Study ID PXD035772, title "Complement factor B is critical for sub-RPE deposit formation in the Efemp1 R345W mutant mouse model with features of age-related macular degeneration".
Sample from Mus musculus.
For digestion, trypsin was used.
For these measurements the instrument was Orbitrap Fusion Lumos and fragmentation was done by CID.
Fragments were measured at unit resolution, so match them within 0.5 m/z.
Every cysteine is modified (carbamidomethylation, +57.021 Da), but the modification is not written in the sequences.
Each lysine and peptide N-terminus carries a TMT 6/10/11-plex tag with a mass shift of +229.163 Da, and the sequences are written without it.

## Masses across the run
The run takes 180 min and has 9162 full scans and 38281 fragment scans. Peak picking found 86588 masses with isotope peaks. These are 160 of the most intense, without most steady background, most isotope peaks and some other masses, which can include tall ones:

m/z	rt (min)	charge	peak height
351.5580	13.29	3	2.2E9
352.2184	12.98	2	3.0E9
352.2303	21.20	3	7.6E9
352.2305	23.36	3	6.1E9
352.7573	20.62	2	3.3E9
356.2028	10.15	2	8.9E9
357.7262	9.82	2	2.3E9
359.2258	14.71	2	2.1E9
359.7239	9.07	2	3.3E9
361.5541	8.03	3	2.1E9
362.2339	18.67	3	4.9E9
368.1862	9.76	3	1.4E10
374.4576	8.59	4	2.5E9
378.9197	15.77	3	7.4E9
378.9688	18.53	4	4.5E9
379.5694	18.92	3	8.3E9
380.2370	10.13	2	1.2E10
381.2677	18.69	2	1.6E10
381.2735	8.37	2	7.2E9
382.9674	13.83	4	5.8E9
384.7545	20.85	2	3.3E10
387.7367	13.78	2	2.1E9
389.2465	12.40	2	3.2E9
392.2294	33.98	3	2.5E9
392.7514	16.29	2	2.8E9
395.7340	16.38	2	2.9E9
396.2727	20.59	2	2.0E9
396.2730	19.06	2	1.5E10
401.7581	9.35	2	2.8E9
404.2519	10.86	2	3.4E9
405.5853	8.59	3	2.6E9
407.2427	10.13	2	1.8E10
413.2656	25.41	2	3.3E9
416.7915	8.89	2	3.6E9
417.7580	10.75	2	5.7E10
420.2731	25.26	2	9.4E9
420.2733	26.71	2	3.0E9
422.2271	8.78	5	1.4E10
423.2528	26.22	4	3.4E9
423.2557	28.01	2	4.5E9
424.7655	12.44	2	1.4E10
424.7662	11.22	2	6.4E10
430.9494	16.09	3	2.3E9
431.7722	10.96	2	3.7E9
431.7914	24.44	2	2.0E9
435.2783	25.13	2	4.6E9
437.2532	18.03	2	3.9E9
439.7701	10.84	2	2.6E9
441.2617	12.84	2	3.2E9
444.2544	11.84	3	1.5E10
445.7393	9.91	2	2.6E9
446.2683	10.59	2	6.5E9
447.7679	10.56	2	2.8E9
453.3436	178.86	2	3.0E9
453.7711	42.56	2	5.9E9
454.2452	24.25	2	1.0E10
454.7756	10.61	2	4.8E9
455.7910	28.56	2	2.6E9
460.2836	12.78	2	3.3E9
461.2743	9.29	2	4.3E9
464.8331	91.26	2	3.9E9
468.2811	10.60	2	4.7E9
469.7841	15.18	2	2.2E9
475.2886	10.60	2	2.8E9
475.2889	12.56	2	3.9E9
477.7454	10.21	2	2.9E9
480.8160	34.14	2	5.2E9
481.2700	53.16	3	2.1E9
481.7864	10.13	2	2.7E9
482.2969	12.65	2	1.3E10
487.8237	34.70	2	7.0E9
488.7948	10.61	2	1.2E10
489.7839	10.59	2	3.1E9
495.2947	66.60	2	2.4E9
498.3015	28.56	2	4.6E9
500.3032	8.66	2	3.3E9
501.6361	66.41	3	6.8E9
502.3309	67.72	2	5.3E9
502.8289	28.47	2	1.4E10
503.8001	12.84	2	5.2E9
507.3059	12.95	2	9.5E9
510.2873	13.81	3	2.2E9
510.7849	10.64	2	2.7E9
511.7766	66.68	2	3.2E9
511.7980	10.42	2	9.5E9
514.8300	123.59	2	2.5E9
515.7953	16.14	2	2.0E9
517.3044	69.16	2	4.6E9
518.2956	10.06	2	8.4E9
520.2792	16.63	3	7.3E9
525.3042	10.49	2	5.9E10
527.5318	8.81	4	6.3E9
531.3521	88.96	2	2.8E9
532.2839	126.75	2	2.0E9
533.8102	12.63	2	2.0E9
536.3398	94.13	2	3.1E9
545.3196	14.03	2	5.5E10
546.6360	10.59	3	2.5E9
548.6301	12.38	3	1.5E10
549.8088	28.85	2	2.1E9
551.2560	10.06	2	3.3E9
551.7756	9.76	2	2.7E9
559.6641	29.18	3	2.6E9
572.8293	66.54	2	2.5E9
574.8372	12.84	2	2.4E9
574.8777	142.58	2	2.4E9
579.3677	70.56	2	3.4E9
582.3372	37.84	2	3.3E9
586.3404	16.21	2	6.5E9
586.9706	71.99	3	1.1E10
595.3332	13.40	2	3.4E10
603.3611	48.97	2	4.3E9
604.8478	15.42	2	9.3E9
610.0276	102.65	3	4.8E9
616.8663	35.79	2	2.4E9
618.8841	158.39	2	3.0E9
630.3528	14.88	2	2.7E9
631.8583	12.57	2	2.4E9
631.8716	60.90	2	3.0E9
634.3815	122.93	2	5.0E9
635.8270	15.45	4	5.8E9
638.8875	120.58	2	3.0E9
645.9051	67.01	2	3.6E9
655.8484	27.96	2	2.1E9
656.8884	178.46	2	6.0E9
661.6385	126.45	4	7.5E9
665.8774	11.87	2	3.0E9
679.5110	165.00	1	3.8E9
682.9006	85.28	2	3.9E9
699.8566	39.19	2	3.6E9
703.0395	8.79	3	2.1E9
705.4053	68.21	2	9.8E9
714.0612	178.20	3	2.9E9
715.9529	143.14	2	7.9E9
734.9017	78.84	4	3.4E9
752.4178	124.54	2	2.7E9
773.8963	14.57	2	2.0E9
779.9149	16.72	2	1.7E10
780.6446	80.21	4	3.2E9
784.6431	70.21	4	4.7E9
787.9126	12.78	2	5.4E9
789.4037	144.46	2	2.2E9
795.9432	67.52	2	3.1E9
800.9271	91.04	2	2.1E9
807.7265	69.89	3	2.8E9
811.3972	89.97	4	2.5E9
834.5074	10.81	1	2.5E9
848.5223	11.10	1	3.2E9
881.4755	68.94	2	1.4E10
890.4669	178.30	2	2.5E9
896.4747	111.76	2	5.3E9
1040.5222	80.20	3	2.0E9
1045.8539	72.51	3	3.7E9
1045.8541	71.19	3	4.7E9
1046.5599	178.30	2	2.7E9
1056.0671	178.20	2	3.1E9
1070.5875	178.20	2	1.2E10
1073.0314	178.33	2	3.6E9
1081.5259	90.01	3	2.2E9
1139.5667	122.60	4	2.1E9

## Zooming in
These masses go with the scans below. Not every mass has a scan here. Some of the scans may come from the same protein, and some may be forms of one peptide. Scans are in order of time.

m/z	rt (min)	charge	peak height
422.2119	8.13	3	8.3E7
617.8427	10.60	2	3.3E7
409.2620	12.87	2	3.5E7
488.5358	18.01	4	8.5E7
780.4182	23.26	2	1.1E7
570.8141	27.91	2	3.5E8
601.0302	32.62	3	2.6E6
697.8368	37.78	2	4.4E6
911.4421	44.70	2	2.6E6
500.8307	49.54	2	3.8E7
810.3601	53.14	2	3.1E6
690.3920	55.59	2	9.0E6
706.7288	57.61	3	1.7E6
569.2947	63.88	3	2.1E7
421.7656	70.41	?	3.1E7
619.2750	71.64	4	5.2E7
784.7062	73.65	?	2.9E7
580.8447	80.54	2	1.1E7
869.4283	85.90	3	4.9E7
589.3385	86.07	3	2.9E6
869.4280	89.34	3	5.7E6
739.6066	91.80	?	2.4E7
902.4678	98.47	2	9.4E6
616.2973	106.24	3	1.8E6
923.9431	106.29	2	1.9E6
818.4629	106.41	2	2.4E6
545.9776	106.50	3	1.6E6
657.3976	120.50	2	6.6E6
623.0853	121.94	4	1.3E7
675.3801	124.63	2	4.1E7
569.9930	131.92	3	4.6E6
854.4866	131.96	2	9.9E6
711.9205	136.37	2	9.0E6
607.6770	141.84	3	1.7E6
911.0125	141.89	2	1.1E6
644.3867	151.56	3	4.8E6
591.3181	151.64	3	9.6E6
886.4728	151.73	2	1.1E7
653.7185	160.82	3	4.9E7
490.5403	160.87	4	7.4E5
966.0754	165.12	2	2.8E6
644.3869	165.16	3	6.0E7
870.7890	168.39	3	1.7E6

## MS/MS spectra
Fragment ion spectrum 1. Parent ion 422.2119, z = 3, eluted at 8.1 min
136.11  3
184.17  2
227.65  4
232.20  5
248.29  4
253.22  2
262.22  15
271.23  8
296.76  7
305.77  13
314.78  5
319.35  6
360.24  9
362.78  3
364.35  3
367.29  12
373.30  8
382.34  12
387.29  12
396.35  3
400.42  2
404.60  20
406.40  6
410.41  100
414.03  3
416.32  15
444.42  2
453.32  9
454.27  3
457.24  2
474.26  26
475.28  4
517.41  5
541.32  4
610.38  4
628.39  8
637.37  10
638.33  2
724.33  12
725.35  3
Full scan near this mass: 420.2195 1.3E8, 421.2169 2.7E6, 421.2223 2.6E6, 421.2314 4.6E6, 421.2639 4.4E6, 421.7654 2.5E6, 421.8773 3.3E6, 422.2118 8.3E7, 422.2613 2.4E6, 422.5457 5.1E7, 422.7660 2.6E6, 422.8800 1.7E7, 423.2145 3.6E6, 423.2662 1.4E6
Peptide call: HSSSYNQGR
Estimated probability: 99%
Alternative assignments: none in contention
Source protein: Synaptoporin (Synpr, Q8BGN8)
Fragment annotation: immonium Y (136.11); b_1++ (184.17); b_2++ (227.65); y_2+ (232.20); b_3++ (271.23); b_4-H2O++ (305.77); b_4++ (314.78); y_5++ (319.35); y_3+ (360.24); y_6++ (362.78); b_1+ (367.29); b_5-H2O++ (387.29); b_5++ (396.35); y_7++ (406.40); precursor-H2O+++ (416.32); b_6++ (453.32); y_4-NH3+ (457.24); y_4+ (474.26); y_4+ isotope (475.28); b_7++ (517.41); b_3+ (541.32); b_4-H2O+ (610.38); b_4+ (628.39); y_5+ (637.37); y_5+ isotope (638.33); y_6+ (724.33); y_6+ isotope (725.35)

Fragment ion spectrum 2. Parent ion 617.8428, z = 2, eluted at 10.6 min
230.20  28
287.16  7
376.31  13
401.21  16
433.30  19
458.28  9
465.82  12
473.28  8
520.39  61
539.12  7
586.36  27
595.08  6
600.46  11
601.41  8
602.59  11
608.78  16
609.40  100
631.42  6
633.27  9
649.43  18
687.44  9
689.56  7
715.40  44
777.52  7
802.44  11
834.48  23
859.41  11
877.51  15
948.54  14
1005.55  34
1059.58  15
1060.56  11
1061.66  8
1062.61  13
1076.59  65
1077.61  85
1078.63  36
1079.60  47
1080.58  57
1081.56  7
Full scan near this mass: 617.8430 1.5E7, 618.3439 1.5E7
Peptide call: GNGQESGK
Estimated probability: 99%
Alternative assignments: none in contention
Source protein: Rab3 GTPase-activating protein catalytic subunit (Rab3gap1, Q80UJ7)
Fragment annotation: b_1+ (287.16); y_1+ (376.31); b_2+ (401.21); y_2+ (433.30); b_3+ (458.28); y_7-H2O++ (465.82); y_3+ (520.39); b_4+ (586.36); precursor-H2O++ (608.78); y_4-H2O+ (631.42); y_4+ (649.43); a_5+ (687.44); b_5+ (715.40); y_5+ (777.52); b_6+ (802.44); y_6+ (834.48); b_7+ (859.41); y_7+ (948.54)

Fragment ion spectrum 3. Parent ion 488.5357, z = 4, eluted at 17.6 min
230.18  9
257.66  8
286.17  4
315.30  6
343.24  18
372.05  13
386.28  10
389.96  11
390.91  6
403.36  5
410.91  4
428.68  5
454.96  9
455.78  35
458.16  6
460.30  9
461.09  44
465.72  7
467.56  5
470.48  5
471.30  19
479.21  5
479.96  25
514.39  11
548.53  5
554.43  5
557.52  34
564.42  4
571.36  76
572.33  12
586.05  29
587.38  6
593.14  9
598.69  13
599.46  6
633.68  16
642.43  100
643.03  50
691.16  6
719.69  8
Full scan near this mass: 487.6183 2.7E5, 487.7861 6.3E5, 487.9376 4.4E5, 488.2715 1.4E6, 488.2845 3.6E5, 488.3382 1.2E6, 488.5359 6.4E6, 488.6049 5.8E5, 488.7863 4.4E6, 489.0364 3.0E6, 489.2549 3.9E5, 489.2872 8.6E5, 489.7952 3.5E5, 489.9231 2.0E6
Peptide call: GVQGPP[Oxidation]GPTGKP[Oxidation]GRR
Estimated probability: 70%
Alternative assignments: none in contention
Source protein: Collagen alpha-1(V) chain (Col5a1, O88207), if the peptide is right
Fragment annotation: y_8+++ (372.05); b_2+ (386.28); y_11+++ (461.09); b_3+ (514.39); y_8++ (557.52); b_4+ (571.36); b_4+ isotope (572.33); y_9++ (586.05); b_14+++ (593.14); y_10++ (642.43); y_11++ (691.16); y_12++ (719.69)

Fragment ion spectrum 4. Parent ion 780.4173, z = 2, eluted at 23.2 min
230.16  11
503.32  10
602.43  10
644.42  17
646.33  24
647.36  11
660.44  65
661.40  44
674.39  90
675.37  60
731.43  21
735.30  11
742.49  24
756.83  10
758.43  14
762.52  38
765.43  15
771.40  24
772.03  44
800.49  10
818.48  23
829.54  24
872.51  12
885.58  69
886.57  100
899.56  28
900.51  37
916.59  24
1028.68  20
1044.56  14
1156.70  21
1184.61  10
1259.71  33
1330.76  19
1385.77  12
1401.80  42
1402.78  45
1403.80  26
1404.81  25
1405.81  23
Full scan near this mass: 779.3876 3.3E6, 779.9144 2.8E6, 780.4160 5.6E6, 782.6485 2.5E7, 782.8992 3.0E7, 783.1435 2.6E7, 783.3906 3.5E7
Peptide call: ASQQSSPIQTQR
Estimated probability: 99%
Alternative assignments: none in contention
Source protein: CTD small phosphatase-like protein 2 (Ctdspl2, Q8BG15)
Fragment annotation: b_4+ (644.42); b_5+ (731.43); y_6+ (742.49); precursor-H2O++ (771.40); b_6-H2O+ (800.49); b_6+ (818.48); y_7+ (829.54); y_8-NH3+ (899.56); y_8+ (916.59); b_8+ (1028.68); y_9+ (1044.56); b_9+ (1156.70); y_11+ (1259.71); b_11+ (1385.77)

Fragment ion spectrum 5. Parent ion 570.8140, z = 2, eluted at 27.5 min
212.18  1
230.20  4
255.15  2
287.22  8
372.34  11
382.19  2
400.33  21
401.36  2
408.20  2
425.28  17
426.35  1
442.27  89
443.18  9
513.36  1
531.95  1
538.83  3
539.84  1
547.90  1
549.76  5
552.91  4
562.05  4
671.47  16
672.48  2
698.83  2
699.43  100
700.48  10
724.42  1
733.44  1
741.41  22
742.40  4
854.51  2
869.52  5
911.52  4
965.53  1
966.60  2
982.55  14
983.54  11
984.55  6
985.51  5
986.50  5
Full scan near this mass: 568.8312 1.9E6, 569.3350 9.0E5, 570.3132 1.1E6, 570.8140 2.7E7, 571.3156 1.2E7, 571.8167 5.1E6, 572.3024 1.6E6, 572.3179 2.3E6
Peptide call: GLP[Oxidation]GEP[Oxidation]GPR
Estimated probability: 75%
Alternative assignments: none in contention
Source protein: Collagen alpha-1(V) chain (Col5a1, O88207), if the peptide is right
Fragment annotation: y_2-NH3+ (255.15); b_1+ (287.22); a_2+ (372.34); b_2-H2O+ (382.19); b_2+ (400.33); b_2+ isotope (401.36); y_4-NH3+ (425.28); y_4-NH3+ isotope (426.35); y_4+ (442.27); y_4+ isotope (443.18); b_3+ (513.36); precursor-H2O++ (562.05); a_5+ (671.47); b_5+ (699.43); b_5+ isotope (700.48); y_7+ (741.41); y_7+ isotope (742.40); b_7+ (869.52); b_8+ (966.60)

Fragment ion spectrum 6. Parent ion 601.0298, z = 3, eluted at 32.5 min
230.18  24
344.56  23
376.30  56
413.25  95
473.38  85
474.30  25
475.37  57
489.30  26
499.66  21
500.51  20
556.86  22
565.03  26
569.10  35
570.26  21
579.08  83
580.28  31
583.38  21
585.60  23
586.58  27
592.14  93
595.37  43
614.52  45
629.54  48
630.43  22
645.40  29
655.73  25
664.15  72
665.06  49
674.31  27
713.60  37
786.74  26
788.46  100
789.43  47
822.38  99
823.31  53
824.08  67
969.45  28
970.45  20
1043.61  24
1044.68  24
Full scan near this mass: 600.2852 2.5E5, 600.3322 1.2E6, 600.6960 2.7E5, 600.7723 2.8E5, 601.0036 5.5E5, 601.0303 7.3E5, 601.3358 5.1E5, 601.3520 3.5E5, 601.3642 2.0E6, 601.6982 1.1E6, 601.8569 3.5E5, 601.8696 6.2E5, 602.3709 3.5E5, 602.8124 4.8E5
Peptide call: TKPNQETAPK
Estimated probability: 98%
Alternative assignments: none in contention
Source protein: Mediator of DNA damage checkpoint protein 1 (Mdc1, Q5PSV9)
Fragment annotation: y_1+ (376.30); y_2+ (473.38); y_2+ isotope (474.30); b_6++ (579.08); precursor-H2O+++ (595.37); b_7++ (629.54); y_4+ (645.40); b_9++ (713.60)

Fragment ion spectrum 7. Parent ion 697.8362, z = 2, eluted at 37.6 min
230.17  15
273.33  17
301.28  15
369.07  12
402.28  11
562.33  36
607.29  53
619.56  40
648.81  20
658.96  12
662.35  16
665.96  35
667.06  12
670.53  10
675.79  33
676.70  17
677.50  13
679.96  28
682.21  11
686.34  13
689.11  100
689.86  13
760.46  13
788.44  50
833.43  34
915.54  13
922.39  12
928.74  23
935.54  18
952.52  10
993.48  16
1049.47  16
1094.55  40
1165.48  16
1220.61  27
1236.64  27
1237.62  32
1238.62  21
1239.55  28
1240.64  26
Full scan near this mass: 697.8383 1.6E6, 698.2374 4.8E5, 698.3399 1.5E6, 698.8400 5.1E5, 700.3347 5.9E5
Peptide call: ATCPEFNGNR
Estimated probability: 99%
Alternative assignments: none in contention
Source protein: Interferon-induced very large GTPase 1 (Gvin1, Q80SU7)
Fragment annotation: a_1+ (273.33); b_1+ (301.28); y_6++ (369.07); b_2+ (402.28); b_3+ (562.33); y_5+ (607.29); precursor-H2O++ (689.11); a_5+ (760.46); b_5+ (788.44); y_7+ (833.43); b_6+ (935.54); y_8+ (993.48); b_7+ (1049.47); y_9+ (1094.55); b_9+ (1220.61)

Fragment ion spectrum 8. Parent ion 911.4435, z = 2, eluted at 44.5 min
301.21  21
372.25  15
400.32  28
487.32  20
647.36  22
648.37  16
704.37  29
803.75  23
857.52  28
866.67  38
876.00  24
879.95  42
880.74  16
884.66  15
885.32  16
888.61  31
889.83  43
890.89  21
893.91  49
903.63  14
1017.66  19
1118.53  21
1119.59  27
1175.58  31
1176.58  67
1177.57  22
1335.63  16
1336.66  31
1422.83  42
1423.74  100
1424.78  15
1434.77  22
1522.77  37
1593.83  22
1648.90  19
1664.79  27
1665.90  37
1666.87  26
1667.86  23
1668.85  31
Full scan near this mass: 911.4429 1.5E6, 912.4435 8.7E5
Peptide call: AVSCGPSQCQETIR
Estimated probability: 99%
Alternative assignments: none in contention
Source protein: Electron transfer flavoprotein subunit beta (Etfb, Q9DCW4)
Fragment annotation: b_1+ (301.21); a_2+ or y_3-NH3+ (372.25); b_2+ (400.32); b_3+ (487.32); b_4+ (647.36); b_5+ (704.37); b_7+ (888.61); y_9+ (1118.53); y_10+ (1175.58); b_9+ (1176.58); b_9+ isotope (1177.57); y_11+ (1335.63); y_12+ (1422.83)

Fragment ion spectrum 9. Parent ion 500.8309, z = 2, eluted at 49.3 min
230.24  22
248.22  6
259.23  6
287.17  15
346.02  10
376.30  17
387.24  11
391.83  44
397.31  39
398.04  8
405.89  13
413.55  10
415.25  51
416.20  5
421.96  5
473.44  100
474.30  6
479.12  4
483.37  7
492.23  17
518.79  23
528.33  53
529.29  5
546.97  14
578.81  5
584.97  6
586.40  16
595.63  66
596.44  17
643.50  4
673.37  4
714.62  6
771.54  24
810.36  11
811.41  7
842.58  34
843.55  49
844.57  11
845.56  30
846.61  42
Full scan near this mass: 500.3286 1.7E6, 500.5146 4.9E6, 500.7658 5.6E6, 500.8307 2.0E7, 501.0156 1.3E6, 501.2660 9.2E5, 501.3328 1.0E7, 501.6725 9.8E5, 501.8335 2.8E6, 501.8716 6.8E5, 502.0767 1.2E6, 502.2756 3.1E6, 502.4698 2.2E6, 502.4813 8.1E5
Peptide call: no confident match

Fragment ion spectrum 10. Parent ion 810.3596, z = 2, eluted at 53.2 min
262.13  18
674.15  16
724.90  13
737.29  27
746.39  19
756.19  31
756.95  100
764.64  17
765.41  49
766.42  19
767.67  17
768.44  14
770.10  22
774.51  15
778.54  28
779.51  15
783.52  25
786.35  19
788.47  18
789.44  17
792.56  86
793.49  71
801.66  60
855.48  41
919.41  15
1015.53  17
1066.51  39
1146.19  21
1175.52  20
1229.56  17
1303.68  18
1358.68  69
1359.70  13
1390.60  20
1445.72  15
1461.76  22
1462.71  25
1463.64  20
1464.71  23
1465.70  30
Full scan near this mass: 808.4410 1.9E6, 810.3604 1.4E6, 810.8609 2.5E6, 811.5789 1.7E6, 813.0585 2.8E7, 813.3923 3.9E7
Peptide call: SQCCPGFYESR
Estimated probability: 99%
Alternative assignments: none in contention
Source protein: Multiple epidermal growth factor-like domains protein 10 (Megf10, Q6DIB5)
Fragment annotation: y_2+ (262.13); b_4+ (765.41); b_4+ isotope (766.42); precursor-H2O++ (801.66); y_7+ (855.48); b_6+ (919.41); y_8+ (1015.53); b_7+ (1066.51); y_9+ (1175.52); b_8+ (1229.56); y_10+ (1303.68); b_9+ (1358.68); b_9+ isotope (1359.70); b_10+ (1445.72)

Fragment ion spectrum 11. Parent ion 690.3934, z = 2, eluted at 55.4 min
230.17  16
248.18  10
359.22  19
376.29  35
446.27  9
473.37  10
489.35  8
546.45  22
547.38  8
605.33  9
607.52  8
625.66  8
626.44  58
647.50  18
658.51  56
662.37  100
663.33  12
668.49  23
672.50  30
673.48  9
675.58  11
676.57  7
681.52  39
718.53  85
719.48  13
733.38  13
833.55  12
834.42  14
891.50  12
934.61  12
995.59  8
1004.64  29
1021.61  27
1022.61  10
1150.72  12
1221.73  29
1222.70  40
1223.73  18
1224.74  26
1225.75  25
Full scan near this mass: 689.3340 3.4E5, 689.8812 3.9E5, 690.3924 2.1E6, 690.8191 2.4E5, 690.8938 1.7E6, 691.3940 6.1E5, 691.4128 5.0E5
Peptide call: ESTDATGLK
Estimated probability: 99%
Alternative assignments: none in contention
Source protein: DDHD domain containing 1 (Ddhd1, F8WIJ5)
Fragment annotation: b_1+ (359.22); y_1+ (376.29); b_2+ (446.27); y_2+ (489.35); y_3+ (546.45); b_3+ (547.38); y_4+ (647.50); b_4+ (662.37); b_4+ isotope (663.33); precursor-H2O++ (681.52); y_5+ (718.53); y_5+ isotope (719.48); b_5+ (733.38); y_6+ (833.55); b_6+ (834.42); b_7+ (891.50); y_7+ (934.61); b_8+ or y_8-NH3+ (1004.64); y_8+ (1021.61); y_8+ isotope (1022.61)

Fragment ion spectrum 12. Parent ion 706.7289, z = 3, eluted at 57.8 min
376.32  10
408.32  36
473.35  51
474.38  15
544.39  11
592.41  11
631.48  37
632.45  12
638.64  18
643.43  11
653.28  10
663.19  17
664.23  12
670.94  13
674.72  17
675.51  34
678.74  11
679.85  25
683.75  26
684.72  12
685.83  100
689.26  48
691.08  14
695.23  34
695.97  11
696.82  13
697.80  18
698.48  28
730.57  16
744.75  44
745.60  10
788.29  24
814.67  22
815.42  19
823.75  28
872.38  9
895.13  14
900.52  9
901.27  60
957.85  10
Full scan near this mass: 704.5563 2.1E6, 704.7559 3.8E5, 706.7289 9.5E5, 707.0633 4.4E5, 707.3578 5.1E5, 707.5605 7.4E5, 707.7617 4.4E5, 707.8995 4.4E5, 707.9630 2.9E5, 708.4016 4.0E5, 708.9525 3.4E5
Peptide call: RPAM[Oxidation]GSASQGSLVSAPK
Estimated probability: 90%
Alternative assignments: none in contention
Source protein: Calmodulin-lysine N-methyltransferase (Camkmt, Q3U2J5)
Fragment annotation: y_1+ (376.32); y_2+ (473.35); y_2+ isotope (474.38); y_3+ (544.39); y_4+ (631.48); y_4+ isotope (632.45); b_11++ (638.64); b_12++ (695.23); y_5+ (730.57); b_13++ (744.75); b_14++ (788.29); b_15-H2O++ (814.67); b_15++ (823.75); b_16++ (872.38)

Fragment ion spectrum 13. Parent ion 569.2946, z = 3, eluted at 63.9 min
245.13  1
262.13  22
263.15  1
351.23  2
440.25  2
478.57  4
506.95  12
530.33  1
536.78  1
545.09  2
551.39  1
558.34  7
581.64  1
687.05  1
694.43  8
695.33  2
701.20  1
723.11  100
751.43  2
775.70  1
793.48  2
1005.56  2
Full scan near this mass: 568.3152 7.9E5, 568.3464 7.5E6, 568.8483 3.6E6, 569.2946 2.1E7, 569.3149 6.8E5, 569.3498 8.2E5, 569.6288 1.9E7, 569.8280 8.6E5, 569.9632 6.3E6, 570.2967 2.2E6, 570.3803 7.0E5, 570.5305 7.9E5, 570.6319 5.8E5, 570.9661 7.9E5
Peptide call: TFSEVPDRAPDSR
Estimated probability: 99%
Alternative assignments: none in contention
Source protein: Transmembrane protein 119 (Tmem119, Q8R138)
Fragment annotation: y_2+ (262.13); b_2+ (478.57); y_9++ (506.95); b_4+ (694.43); b_4+ isotope (695.33); b_11++ (723.11); b_7+ (1005.56)

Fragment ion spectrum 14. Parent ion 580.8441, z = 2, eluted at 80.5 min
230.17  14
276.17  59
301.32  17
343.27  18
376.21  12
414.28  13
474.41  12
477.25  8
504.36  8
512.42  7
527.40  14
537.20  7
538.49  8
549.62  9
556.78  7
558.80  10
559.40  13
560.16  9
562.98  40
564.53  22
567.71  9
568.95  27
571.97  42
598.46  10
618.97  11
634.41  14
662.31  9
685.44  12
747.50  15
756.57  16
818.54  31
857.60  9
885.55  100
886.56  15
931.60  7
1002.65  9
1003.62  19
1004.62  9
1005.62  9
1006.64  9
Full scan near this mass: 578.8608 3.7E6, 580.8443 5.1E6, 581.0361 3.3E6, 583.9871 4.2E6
Peptide call: LALASAETR
Estimated probability: 99%
Alternative assignments: none in contention
Source protein: Photoreceptor-specific nuclear receptor (Nr2e3, Q9QXZ7)
Fragment annotation: y_2+ (276.17); b_1+ (343.27); b_2+ (414.28); b_3+ (527.40); precursor-H2O++ (571.97); b_4+ (598.46); y_6+ (634.41); b_5+ (685.44); y_7+ (747.50); b_6+ (756.57); y_8+ (818.54); a_7+ (857.60); b_7+ (885.55); b_7+ isotope (886.56)

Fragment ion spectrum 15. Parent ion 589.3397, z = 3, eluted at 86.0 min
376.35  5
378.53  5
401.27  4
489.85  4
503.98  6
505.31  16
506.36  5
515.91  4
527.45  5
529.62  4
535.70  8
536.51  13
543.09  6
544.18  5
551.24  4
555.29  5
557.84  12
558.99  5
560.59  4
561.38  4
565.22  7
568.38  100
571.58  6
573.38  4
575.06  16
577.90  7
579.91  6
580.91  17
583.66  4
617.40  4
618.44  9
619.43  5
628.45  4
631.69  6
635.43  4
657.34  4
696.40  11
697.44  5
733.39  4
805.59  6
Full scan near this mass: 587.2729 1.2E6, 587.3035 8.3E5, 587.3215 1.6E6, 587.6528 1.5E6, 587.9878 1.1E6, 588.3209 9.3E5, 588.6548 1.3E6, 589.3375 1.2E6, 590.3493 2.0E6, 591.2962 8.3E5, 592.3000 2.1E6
Peptide call: GQAPLPM[Oxidation]AHIEK
Estimated probability: 98%
Alternative assignments: none in contention
Source protein: Coiled-coil and C2 domain-containing protein 1B (Cc2d1b, Q8BRN9)
Fragment annotation: y_1+ (376.35); y_2+ (505.31); b_9++ (575.06); y_3+ (618.44); y_3+ isotope (619.43); b_5+ (696.40); b_5+ isotope (697.44)

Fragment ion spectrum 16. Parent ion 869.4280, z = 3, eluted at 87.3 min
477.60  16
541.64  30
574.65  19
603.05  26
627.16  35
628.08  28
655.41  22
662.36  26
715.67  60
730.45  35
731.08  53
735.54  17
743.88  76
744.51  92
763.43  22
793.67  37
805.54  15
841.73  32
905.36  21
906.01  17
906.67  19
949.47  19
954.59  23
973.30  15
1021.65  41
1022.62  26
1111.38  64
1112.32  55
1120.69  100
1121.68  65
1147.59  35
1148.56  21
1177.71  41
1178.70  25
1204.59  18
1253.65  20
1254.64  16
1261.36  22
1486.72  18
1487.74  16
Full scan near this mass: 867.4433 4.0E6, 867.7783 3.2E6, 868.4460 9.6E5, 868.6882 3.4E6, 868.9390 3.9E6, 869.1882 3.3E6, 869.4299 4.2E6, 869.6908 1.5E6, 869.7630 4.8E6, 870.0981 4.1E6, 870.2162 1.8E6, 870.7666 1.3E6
Peptide call: TGPP[Oxidation]GPP[Oxidation]GVVGPQGPTGETGPM[Oxidation]GER
Estimated probability: 20%
Alternative assignments: TGPP[Oxidation]GPP[Oxidation]GVVGPQGPTGETGP[Oxidation]MGER - 10%
Source protein: Collagen alpha-1(V) chain (Col5a1, O88207), if the peptide is right
Fragment annotation (best match): y_11++ (574.65); y_12++ (603.05); b_5+ (655.41); y_6+ (662.36); y_14++ (715.67); b_14++ (730.45); y_15++ (743.88); y_7+ (763.43); y_16++ (793.67); y_9+ (949.47); b_19++ (973.30); b_9+ (1021.65); b_9+ isotope (1022.62); b_10+ (1120.69); b_10+ isotope (1121.68); y_11+ (1147.59); y_11+ isotope (1148.56); b_11+ (1177.71); b_11+ isotope (1178.70); y_12+ (1204.59); y_15+ (1486.72); y_15+ isotope (1487.74)

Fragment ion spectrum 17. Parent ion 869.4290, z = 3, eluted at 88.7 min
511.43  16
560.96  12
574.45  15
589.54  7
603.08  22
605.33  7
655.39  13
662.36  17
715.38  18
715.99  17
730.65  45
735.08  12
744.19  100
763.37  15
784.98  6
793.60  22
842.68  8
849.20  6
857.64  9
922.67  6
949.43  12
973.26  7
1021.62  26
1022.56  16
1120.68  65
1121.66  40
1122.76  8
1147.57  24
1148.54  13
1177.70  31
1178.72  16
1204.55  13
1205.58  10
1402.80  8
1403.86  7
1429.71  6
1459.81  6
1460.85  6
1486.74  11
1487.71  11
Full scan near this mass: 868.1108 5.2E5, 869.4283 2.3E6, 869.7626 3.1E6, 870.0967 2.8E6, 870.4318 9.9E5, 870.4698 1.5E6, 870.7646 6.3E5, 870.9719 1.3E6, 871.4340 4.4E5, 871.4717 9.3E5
Peptide call: TGPP[Oxidation]GPP[Oxidation]GVVGPQGPTGETGPM[Oxidation]GER
Estimated probability: 25%
Alternative assignments: TGPP[Oxidation]GPP[Oxidation]GVVGPQGPTGETGP[Oxidation]MGER - 10%
Source protein: Collagen alpha-1(V) chain (Col5a1, O88207), if the peptide is right
Fragment annotation (best match): b_9++ (511.43); b_10++ (560.96); y_11++ (574.45); b_11++ (589.54); y_12++ (603.08); y_5+ (605.33); b_5+ (655.39); y_6+ (662.36); y_14++ (715.38); b_14++ (730.65); y_15-H2O++ (735.08); y_15++ (744.19); y_7+ (763.37); y_16++ (793.60); b_17-H2O++ (849.20); y_9+ (949.43); b_19++ (973.26); b_9+ (1021.62); b_9+ isotope (1022.56); b_10+ (1120.68); b_10+ isotope (1121.66); y_11+ (1147.57); y_11+ isotope (1148.54); b_11+ (1177.70); b_11+ isotope (1178.72); y_12+ (1204.55); y_12+ isotope (1205.58); b_13+ (1402.80); b_13+ isotope (1403.86); y_14+ (1429.71); b_14+ (1459.81); b_14+ isotope (1460.85); y_15+ (1486.74); y_15+ isotope (1487.71)

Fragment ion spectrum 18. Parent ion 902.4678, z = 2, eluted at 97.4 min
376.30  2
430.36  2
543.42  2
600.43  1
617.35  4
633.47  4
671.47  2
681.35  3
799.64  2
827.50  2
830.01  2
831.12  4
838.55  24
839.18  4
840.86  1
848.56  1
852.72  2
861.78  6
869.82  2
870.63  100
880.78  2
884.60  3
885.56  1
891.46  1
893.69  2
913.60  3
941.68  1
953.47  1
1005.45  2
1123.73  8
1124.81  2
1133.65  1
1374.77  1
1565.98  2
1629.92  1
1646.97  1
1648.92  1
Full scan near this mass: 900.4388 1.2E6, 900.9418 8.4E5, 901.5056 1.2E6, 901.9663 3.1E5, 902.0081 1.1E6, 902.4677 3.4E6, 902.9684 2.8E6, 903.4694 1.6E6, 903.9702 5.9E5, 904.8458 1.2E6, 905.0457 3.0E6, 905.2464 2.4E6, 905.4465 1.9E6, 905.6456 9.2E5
Peptide call: TVLQQNPIPM[Oxidation]M[Oxidation]DR
Estimated probability: 90%
Alternative assignments: none in contention
Source protein: Rod cGMP-specific 3',5'-cyclic phosphodiesterase subunit alpha (Pde6a, P27664)
Fragment annotation: b_2+ (430.36); b_3+ (543.42); b_4+ (671.47); y_5+ (681.35); b_6+ (913.60); b_8+ (1123.73); b_8+ isotope (1124.81); b_12+ (1629.92)

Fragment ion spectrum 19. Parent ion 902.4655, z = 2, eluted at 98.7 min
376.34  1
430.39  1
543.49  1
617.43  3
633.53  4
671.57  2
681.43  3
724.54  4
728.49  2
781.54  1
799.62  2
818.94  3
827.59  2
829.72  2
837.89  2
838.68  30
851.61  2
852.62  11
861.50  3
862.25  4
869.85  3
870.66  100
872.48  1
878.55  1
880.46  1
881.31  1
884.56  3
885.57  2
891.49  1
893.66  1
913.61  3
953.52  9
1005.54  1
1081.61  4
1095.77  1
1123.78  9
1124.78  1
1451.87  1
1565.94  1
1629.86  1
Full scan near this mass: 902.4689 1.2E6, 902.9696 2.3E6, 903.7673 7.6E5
The same precursor as scan 18. Shared peaks include scan 18's b_2+, b_3+, b_4+, b_6+, b_8+ and y_5+.
Peptide call: TVLQQNPIPM[Oxidation]M[Oxidation]DR
Estimated probability: 90%
Alternative assignments: none in contention
Source protein: Rod cGMP-specific 3',5'-cyclic phosphodiesterase subunit alpha (Pde6a, P27664)
Fragment annotation: b_2+ (430.39); b_3+ (543.49); b_4+ (671.57); y_5+ (681.43); b_5-H2O+ (781.54); b_5+ (799.62); b_6+ (913.61); b_8+ (1123.78); b_8+ isotope (1124.78)

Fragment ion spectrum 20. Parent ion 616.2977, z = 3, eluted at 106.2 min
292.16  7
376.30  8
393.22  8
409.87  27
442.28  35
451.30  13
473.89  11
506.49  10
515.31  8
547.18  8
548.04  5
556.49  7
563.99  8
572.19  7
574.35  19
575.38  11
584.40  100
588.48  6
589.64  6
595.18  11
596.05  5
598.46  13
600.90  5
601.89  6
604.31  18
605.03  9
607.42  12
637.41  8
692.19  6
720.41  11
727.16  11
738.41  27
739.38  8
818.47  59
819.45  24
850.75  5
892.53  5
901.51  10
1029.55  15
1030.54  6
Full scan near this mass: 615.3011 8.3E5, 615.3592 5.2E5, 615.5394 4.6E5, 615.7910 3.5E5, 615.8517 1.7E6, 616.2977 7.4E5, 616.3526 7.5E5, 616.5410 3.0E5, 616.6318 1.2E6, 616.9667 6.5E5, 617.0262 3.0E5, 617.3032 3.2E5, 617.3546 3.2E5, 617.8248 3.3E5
Peptide call: DYETYQPFPNSTR
Estimated probability: 90%
Alternative assignments: none in contention
Source protein: Catenin delta-2 (Ctnnd2, O35927)
Fragment annotation: y_7++ (409.87); b_5++ (451.30); y_8++ (473.89); b_6-H2O++ (506.49); b_6++ (515.31); b_7++ (563.99); y_5+ (574.35); b_3+ (637.41); b_4-H2O+ (720.41); b_4+ (738.41); b_4+ isotope (739.38); y_7+ (818.47); y_7+ isotope (819.45); b_5+ (901.51); b_6+ (1029.55); b_6+ isotope (1030.54)

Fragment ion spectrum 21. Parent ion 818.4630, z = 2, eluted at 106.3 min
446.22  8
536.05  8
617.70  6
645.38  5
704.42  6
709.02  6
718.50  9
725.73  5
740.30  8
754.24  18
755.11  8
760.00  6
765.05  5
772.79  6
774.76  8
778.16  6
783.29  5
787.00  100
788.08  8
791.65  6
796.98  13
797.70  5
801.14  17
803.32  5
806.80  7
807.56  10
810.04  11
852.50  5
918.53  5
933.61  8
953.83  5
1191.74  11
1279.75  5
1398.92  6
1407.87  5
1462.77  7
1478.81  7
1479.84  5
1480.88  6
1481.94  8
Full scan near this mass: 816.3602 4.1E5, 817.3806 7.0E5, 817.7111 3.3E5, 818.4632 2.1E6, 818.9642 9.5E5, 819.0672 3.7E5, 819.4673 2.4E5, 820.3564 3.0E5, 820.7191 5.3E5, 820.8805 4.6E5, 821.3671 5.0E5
Peptide call: TDEETLTLQK
Estimated probability: 90%
Alternative assignments: none in contention
Source protein: Scavenger receptor class A member 3 (Scara3, Q8C850)
Fragment annotation: b_2+ (446.22); b_4+ (704.42); y_4+ (718.50); b_6+ (918.53)

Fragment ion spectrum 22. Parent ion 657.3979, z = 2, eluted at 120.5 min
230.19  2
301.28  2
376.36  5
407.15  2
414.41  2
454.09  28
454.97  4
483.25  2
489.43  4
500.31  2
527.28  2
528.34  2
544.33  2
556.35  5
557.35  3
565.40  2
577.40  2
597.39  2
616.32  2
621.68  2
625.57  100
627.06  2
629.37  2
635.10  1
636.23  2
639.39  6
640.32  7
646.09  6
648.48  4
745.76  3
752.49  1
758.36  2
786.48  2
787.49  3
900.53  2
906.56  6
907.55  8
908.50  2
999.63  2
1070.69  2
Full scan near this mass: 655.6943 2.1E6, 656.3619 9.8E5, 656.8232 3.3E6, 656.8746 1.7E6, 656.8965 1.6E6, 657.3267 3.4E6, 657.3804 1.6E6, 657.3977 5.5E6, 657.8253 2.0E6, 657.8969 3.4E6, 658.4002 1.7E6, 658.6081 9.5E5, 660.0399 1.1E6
Peptide call: ALYTLM[Oxidation]K
Estimated probability: 75%
Alternative assignments: none in contention
Source protein: Lipid droplet-associated hydrolase (Ldah, Q8BVA5), if the peptide is right
Fragment annotation: y_1+ (376.36); precursor-H2O++ (648.48)

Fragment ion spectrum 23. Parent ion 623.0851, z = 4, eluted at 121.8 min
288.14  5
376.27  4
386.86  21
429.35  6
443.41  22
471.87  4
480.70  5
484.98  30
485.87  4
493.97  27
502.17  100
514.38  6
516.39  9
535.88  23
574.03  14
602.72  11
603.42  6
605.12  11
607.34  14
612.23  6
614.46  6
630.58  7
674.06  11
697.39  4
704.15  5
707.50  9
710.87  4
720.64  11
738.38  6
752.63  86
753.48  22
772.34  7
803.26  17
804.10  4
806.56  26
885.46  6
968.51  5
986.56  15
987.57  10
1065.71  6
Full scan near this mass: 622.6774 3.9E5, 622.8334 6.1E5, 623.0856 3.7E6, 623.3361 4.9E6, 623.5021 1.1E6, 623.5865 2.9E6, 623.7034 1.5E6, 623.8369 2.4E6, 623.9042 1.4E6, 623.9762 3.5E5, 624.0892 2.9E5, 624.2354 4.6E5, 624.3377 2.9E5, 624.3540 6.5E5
Peptide call: FHEEITPM[Oxidation]LDGITNNRK
Estimated probability: 99%
Alternative assignments: none in contention
Source protein: Rod cGMP-specific 3',5'-cyclic phosphodiesterase subunit alpha (Pde6a, P27664)
Fragment annotation: y_1+ (376.27); b_4++ (386.86); b_5++ (443.41); b_6-H2O++ (484.98); b_6++ (493.97); y_11+++ (502.17); y_7++ (516.39); y_12+++ (535.88); y_8++ (574.03); y_9++ (630.58); y_10++ (704.15); y_11++ (752.63); b_4+ (772.34); y_12++ (803.26); b_5+ (885.46); b_6-H2O+ (968.51); b_6+ (986.56); b_6+ isotope (987.57); b_7-H2O+ (1065.71)

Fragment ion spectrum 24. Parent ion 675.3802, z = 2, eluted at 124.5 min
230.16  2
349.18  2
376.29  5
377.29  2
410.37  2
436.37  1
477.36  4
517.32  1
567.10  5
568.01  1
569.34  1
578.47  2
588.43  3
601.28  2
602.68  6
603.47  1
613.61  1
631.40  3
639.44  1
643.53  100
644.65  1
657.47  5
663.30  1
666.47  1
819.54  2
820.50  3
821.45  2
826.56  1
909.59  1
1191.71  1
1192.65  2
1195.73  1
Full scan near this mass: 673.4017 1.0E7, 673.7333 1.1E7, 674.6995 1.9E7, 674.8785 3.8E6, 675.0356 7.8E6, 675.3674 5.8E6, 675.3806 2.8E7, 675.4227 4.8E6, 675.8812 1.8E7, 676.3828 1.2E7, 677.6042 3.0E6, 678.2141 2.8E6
Peptide call: FM[Oxidation]YSLSK
Estimated probability: 90%
Alternative assignments: none in contention
Source protein: Rod cGMP-specific 3',5'-cyclic phosphodiesterase subunit alpha (Pde6a, P27664)
Fragment annotation: y_1+ (376.29)

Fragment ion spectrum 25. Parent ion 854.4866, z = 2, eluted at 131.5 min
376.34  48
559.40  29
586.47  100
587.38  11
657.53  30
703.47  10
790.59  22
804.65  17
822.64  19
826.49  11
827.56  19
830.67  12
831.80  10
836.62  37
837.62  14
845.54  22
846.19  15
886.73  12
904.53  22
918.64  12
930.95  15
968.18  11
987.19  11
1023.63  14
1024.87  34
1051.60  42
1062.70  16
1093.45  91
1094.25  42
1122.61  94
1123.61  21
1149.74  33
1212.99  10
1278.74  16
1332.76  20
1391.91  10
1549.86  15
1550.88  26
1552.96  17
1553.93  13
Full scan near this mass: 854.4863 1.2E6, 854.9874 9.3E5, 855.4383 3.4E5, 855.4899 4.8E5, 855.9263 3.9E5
Peptide call: SLESGSNFAPLK
Estimated probability: 99%
Alternative assignments: none in contention
Source protein: Tumor necrosis factor alpha-induced protein 3 (Tnfaip3, Q60769)
Fragment annotation: y_1+ (376.34); b_3+ (559.40); y_3+ (586.47); y_3+ isotope (587.38); y_4+ (657.53); b_5+ (703.47); b_6+ (790.59); y_5+ (804.65); precursor-H2O++ (845.54); b_7+ (904.53); y_6+ (918.64); a_8+ (1023.63); b_8+ (1051.60); y_8+ (1062.70); b_9+ (1122.61); b_9+ isotope (1123.61); y_9+ (1149.74); y_10+ (1278.74); b_11+ (1332.76); y_11+ (1391.91)

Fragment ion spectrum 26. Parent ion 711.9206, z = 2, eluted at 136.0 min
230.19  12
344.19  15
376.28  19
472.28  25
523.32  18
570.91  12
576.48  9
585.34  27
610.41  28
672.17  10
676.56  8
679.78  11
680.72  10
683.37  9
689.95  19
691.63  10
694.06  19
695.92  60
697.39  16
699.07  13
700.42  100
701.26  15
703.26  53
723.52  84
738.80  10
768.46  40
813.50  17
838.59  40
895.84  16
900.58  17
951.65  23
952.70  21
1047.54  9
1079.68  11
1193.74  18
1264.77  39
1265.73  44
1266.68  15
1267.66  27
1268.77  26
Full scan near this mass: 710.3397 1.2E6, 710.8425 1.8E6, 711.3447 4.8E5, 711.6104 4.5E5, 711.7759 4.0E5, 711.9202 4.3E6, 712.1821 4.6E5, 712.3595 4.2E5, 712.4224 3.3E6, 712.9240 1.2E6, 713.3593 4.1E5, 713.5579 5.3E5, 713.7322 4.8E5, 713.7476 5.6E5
Peptide call: NQIDLSFK
Estimated probability: 99%
Alternative assignments: none in contention
Source protein: Glomulin (Glmn, Q8BZM1)
Fragment annotation: b_1+ (344.19); y_1+ (376.28); b_2+ (472.28); y_2+ (523.32); b_3+ (585.34); y_3+ (610.41); b_4-NH3+ (683.37); b_4+ (700.42); b_4+ isotope (701.26); precursor-H2O++ (703.26); y_4+ (723.52); b_5+ (813.50); y_5+ (838.59); b_6+ (900.58); y_6+ (951.65); b_7+ (1047.54); y_7+ (1079.68)

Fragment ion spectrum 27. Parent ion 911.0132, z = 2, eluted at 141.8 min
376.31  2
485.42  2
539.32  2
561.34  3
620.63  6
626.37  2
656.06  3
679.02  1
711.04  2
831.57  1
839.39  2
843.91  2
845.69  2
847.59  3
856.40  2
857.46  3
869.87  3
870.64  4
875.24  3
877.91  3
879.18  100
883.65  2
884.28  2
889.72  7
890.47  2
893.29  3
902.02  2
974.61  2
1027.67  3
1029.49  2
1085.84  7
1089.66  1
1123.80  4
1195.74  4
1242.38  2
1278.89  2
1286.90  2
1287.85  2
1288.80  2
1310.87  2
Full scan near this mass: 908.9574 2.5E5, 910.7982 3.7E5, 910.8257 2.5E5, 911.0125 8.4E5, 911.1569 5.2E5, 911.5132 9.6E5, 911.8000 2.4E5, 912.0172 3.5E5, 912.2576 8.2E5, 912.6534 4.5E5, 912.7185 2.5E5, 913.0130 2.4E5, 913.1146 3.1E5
Peptide call: LQNM[Oxidation]LEEQLTK
Estimated probability: 90%
Alternative assignments: none in contention
Source protein: GRIP1-associated protein 1 (Gripap1, Q8VD04)
Fragment annotation: y_1+ (376.31); b_5+ (845.69); y_5+ (847.59); b_6+ (974.61)

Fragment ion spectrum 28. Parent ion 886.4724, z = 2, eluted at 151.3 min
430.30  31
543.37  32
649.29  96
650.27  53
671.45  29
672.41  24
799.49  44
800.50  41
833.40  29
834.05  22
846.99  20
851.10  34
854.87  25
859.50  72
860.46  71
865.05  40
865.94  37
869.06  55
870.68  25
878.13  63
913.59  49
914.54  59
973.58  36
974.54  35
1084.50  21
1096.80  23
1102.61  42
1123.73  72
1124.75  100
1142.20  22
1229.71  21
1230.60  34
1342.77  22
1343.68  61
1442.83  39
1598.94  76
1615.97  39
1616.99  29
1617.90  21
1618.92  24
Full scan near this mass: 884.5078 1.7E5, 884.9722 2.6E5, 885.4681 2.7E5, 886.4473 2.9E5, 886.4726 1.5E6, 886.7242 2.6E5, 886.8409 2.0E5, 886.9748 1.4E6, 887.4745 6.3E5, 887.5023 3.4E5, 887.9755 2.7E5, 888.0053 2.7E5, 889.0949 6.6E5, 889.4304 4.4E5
Compared with scan 19, the neutral mass is about 31.99 Da lighter. The peaks in common include that scan's b_2+, b_3+, b_4+, b_5+, b_6+ and b_8+. Shifted by that mass: scan 19's y_5+ to 649.29.
Peptide call: TVLQQNPIPMMDR
Estimated probability: 99%
Alternative assignments: none in contention
Source protein: Rod cGMP-specific 3',5'-cyclic phosphodiesterase subunit alpha (Pde6a, P27664)
Fragment annotation: b_2+ (430.30); b_3+ (543.37); y_5+ (649.29); y_5+ isotope (650.27); b_4+ (671.45); b_5+ (799.49); y_7+ (859.50); b_6+ (913.59); y_8+ (973.58); y_9-NH3+ (1084.50); b_8+ (1123.73); y_10+ (1229.71); y_11+ (1342.77)

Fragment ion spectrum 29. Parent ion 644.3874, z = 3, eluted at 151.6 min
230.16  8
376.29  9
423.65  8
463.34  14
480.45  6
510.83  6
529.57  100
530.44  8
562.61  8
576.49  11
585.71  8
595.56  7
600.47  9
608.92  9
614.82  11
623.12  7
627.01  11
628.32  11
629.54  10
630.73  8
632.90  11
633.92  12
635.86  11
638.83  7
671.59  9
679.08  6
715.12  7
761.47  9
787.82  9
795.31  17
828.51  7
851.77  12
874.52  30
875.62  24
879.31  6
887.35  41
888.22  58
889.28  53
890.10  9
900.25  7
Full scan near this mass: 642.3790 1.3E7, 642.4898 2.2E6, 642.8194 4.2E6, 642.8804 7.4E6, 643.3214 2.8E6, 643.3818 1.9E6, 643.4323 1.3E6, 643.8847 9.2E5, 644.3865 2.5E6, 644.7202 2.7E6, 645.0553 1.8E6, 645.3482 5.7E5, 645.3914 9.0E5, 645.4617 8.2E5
Peptide call: LGW[Trp->Kynurenin]VRPDLGQLSK
Estimated probability: 85%
Alternative assignments: none in contention
Source protein: NADH dehydrogenase [ubiquinone] 1 alpha subcomplex subunit 8 (Ndufa8, Q9DCJ5)
Fragment annotation: y_1+ (376.29); y_2+ (463.34); b_7++ (529.57); y_3+ (576.49); b_8++ (585.71); b_9++ (614.82); y_10++ (671.59); y_5+ (761.47); y_12++ (795.31); b_5-NH3+ (828.51); y_6+ (874.52)

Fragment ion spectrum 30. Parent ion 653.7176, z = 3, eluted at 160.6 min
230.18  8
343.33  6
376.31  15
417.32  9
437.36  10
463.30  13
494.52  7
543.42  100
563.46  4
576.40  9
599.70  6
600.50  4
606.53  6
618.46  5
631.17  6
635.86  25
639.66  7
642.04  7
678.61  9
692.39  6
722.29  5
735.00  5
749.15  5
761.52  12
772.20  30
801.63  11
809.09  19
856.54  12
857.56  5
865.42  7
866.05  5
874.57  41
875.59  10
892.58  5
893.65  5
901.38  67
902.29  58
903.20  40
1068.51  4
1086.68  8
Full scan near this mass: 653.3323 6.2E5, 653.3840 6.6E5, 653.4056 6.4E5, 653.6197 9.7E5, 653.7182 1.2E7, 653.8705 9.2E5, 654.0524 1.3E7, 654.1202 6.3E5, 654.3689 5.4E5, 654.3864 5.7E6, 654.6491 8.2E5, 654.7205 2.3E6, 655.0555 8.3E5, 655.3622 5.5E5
Relative to scan 29, the neutral mass is about 27.99 Da heavier. Shared peaks include scan 29's y_1+, y_2+, y_3+, y_5+ and y_6+. Shifted by that mass, divided by the ion's charge: scan 29's b_7++ to 543.42, y_12++ to 809.09.
Peptide call: LGW[Dioxidation]VRPDLGQLSK
Estimated probability: 85%
Alternative assignments: none in contention
Source protein: NADH dehydrogenase [ubiquinone] 1 alpha subcomplex subunit 8 (Ndufa8, Q9DCJ5)
Fragment annotation: b_1+ (343.33); y_1+ (376.31); b_5++ (437.36); y_2+ (463.30); b_7++ (543.42); y_3+ (576.40); b_3+ (618.46); b_10++ (692.39); b_11++ (749.15); y_5+ (761.52); y_12++ (809.09); b_5-NH3+ or y_6-H2O+ (856.54); y_6+ (874.57); y_6+ isotope (875.59); y_8+ (1086.68)

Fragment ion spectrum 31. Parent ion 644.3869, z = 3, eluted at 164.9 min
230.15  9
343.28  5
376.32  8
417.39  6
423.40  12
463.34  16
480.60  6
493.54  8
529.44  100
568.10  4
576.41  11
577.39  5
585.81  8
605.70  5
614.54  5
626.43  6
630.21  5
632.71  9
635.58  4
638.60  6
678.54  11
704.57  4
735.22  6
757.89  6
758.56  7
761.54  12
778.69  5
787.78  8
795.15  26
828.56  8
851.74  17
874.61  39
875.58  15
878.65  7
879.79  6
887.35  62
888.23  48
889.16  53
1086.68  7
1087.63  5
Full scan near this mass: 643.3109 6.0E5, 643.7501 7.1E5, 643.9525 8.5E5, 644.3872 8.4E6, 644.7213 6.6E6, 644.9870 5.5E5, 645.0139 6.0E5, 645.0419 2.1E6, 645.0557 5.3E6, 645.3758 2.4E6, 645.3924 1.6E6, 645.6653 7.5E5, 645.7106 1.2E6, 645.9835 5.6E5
The same precursor as scan 29, but 13 min later. Shared peaks include scan 29's b_8++, b_9++, y_1+, y_2+, y_3+, y_5+, y_6+ and y_12++.
Peptide call: LGW[Trp->Kynurenin]VRPDLGQLSK
Estimated probability: 85%
Alternative assignments: none in contention
Source protein: NADH dehydrogenase [ubiquinone] 1 alpha subcomplex subunit 8 (Ndufa8, Q9DCJ5)
Fragment annotation: b_1+ (343.28); y_1+ (376.32); b_5++ (423.40); y_2+ (463.34); b_7++ (529.44); y_3+ (576.41); y_3+ isotope (577.39); b_8++ (585.81); b_9++ (614.54); b_10++ (678.54); y_4+ (704.57); b_11++ (735.22); y_5+ (761.54); b_12++ (778.69); y_12++ (795.15); b_5-NH3+ (828.56); y_6+ (874.61); y_6+ isotope (875.58); y_8+ (1086.68); y_8+ isotope (1087.63)

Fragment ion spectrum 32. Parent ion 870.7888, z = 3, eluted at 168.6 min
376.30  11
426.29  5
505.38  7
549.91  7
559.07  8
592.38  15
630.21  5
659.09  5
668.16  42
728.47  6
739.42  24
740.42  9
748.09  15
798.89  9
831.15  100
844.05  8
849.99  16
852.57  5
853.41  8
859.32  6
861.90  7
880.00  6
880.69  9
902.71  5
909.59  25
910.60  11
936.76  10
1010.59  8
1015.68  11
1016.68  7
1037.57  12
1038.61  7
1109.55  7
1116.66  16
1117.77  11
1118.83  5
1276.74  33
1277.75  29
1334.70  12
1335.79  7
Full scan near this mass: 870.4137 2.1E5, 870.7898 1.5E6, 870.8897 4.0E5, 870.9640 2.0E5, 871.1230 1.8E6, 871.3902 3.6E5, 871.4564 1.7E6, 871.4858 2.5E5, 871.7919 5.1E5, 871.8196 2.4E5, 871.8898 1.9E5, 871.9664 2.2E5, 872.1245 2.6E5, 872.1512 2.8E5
Peptide call: IGQSLSSLTCPAEQGIM[Oxidation]SEK
Estimated probability: 99%
Alternative assignments: none in contention
Source protein: Microtubule-actin cross-linking factor 1, isoforms 6/7 (Macf1, Q69ZZ9)
Fragment annotation: y_1+ (376.30); y_2+ (505.38); y_3+ (592.38); y_10-H2O++ (659.09); y_10++ (668.16); b_5+ (728.47); y_4+ (739.42); y_4+ isotope (740.42); y_11++ (748.09); y_5+ (852.57); b_15++ (880.00); b_7+ (902.71); y_6+ (909.59); y_6+ isotope (910.60); b_16++ (936.76); b_8+ (1015.68); b_8+ isotope (1016.68); y_7+ (1037.57); y_7+ isotope (1038.61); b_9+ (1116.66); b_9+ isotope (1117.77); b_10+ (1276.74); b_10+ isotope (1277.75); y_10+ (1334.70); y_10+ isotope (1335.79)

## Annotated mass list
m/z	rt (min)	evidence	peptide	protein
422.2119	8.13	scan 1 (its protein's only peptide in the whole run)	HSSSYNQGR	Synpr (rests on one peptide)
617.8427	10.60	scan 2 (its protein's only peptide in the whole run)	GNGQESGK	Rab3gap1 (rests on one peptide)
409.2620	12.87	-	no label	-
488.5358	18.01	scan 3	GVQGPP[Oxidation]GPTGKP[Oxidation]GRR (uncertain)	Col5a1, if the peptide is right
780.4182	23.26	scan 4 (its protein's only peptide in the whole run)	ASQQSSPIQTQR	Ctdspl2 (rests on one peptide)
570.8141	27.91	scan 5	GLP[Oxidation]GEP[Oxidation]GPR (uncertain)	Col5a1, if the peptide is right
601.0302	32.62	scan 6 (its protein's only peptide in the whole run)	TKPNQETAPK	Mdc1 (rests on one peptide)
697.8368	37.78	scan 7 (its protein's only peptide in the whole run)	ATCPEFNGNR	Gvin1 (rests on one peptide)
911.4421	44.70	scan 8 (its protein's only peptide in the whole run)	AVSCGPSQCQETIR	Etfb (rests on one peptide)
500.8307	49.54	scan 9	no label	-
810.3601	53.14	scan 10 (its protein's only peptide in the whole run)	SQCCPGFYESR	Megf10 (rests on one peptide)
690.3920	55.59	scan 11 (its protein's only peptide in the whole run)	ESTDATGLK	Ddhd1 (rests on one peptide)
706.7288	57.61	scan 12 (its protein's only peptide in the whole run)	RPAM[Oxidation]GSASQGSLVSAPK	Camkmt (rests on one peptide)
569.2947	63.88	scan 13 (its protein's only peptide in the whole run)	TFSEVPDRAPDSR	Tmem119 (rests on one peptide)
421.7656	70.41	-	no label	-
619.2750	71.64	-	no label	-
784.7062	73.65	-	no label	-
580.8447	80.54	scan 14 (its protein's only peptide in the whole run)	LALASAETR	Nr2e3 (rests on one peptide)
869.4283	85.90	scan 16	TGPP[Oxidation]GPP[Oxidation]GVVGPQGPTGETGPM[Oxidation]GER (only a guess)	Col5a1, if the peptide is right
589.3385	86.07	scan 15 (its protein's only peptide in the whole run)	GQAPLPM[Oxidation]AHIEK	Cc2d1b (rests on one peptide)
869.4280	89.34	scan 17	TGPP[Oxidation]GPP[Oxidation]GVVGPQGPTGETGPM[Oxidation]GER (only a guess)	Col5a1, if the peptide is right
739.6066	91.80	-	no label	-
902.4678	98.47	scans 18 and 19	TVLQQNPIPM[Oxidation]M[Oxidation]DR	Pde6a
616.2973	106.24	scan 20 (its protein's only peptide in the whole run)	DYETYQPFPNSTR	Ctnnd2 (rests on one peptide)
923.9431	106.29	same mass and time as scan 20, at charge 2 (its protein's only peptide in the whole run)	DYETYQPFPNSTR	Ctnnd2 (rests on one peptide)
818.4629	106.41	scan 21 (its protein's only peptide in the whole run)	TDEETLTLQK	Scara3 (rests on one peptide)
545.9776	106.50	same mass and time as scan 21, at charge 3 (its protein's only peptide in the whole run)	TDEETLTLQK	Scara3 (rests on one peptide)
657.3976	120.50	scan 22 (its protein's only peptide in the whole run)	ALYTLM[Oxidation]K (uncertain)	Ldah, if the peptide is right (rests on one peptide)
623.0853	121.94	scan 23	FHEEITPM[Oxidation]LDGITNNRK	Pde6a
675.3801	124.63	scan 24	FM[Oxidation]YSLSK	Pde6a
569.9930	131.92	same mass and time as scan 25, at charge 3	SLESGSNFAPLK	Tnfaip3
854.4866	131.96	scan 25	SLESGSNFAPLK	Tnfaip3
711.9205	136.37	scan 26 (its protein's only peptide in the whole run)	NQIDLSFK	Glmn (rests on one peptide)
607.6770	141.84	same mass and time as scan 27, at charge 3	LQNM[Oxidation]LEEQLTK	Gripap1
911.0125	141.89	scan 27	LQNM[Oxidation]LEEQLTK	Gripap1
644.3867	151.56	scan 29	LGW[Trp->Kynurenin]VRPDLGQLSK	Ndufa8
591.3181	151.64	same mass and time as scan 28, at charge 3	TVLQQNPIPMMDR	Pde6a
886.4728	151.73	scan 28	TVLQQNPIPMMDR	Pde6a
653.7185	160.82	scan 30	LGW[Dioxidation]VRPDLGQLSK	Ndufa8
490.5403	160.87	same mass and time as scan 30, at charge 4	LGW[Dioxidation]VRPDLGQLSK	Ndufa8
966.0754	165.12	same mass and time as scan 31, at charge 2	LGW[Trp->Kynurenin]VRPDLGQLSK	Ndufa8
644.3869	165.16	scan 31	LGW[Trp->Kynurenin]VRPDLGQLSK	Ndufa8
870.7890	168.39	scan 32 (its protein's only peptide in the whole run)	IGQSLSSLTCPAEQGIM[Oxidation]SEK	Macf1 (rests on one peptide)

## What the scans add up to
- Scans 18, 19, 23, 24 and 28: 3 peptides of Rod cGMP-specific 3',5'-cyclic phosphodiesterase subunit alpha (Pde6a, P27664). These scans cover residues 545-551, 751-763 and 791-807 of its 859 residues.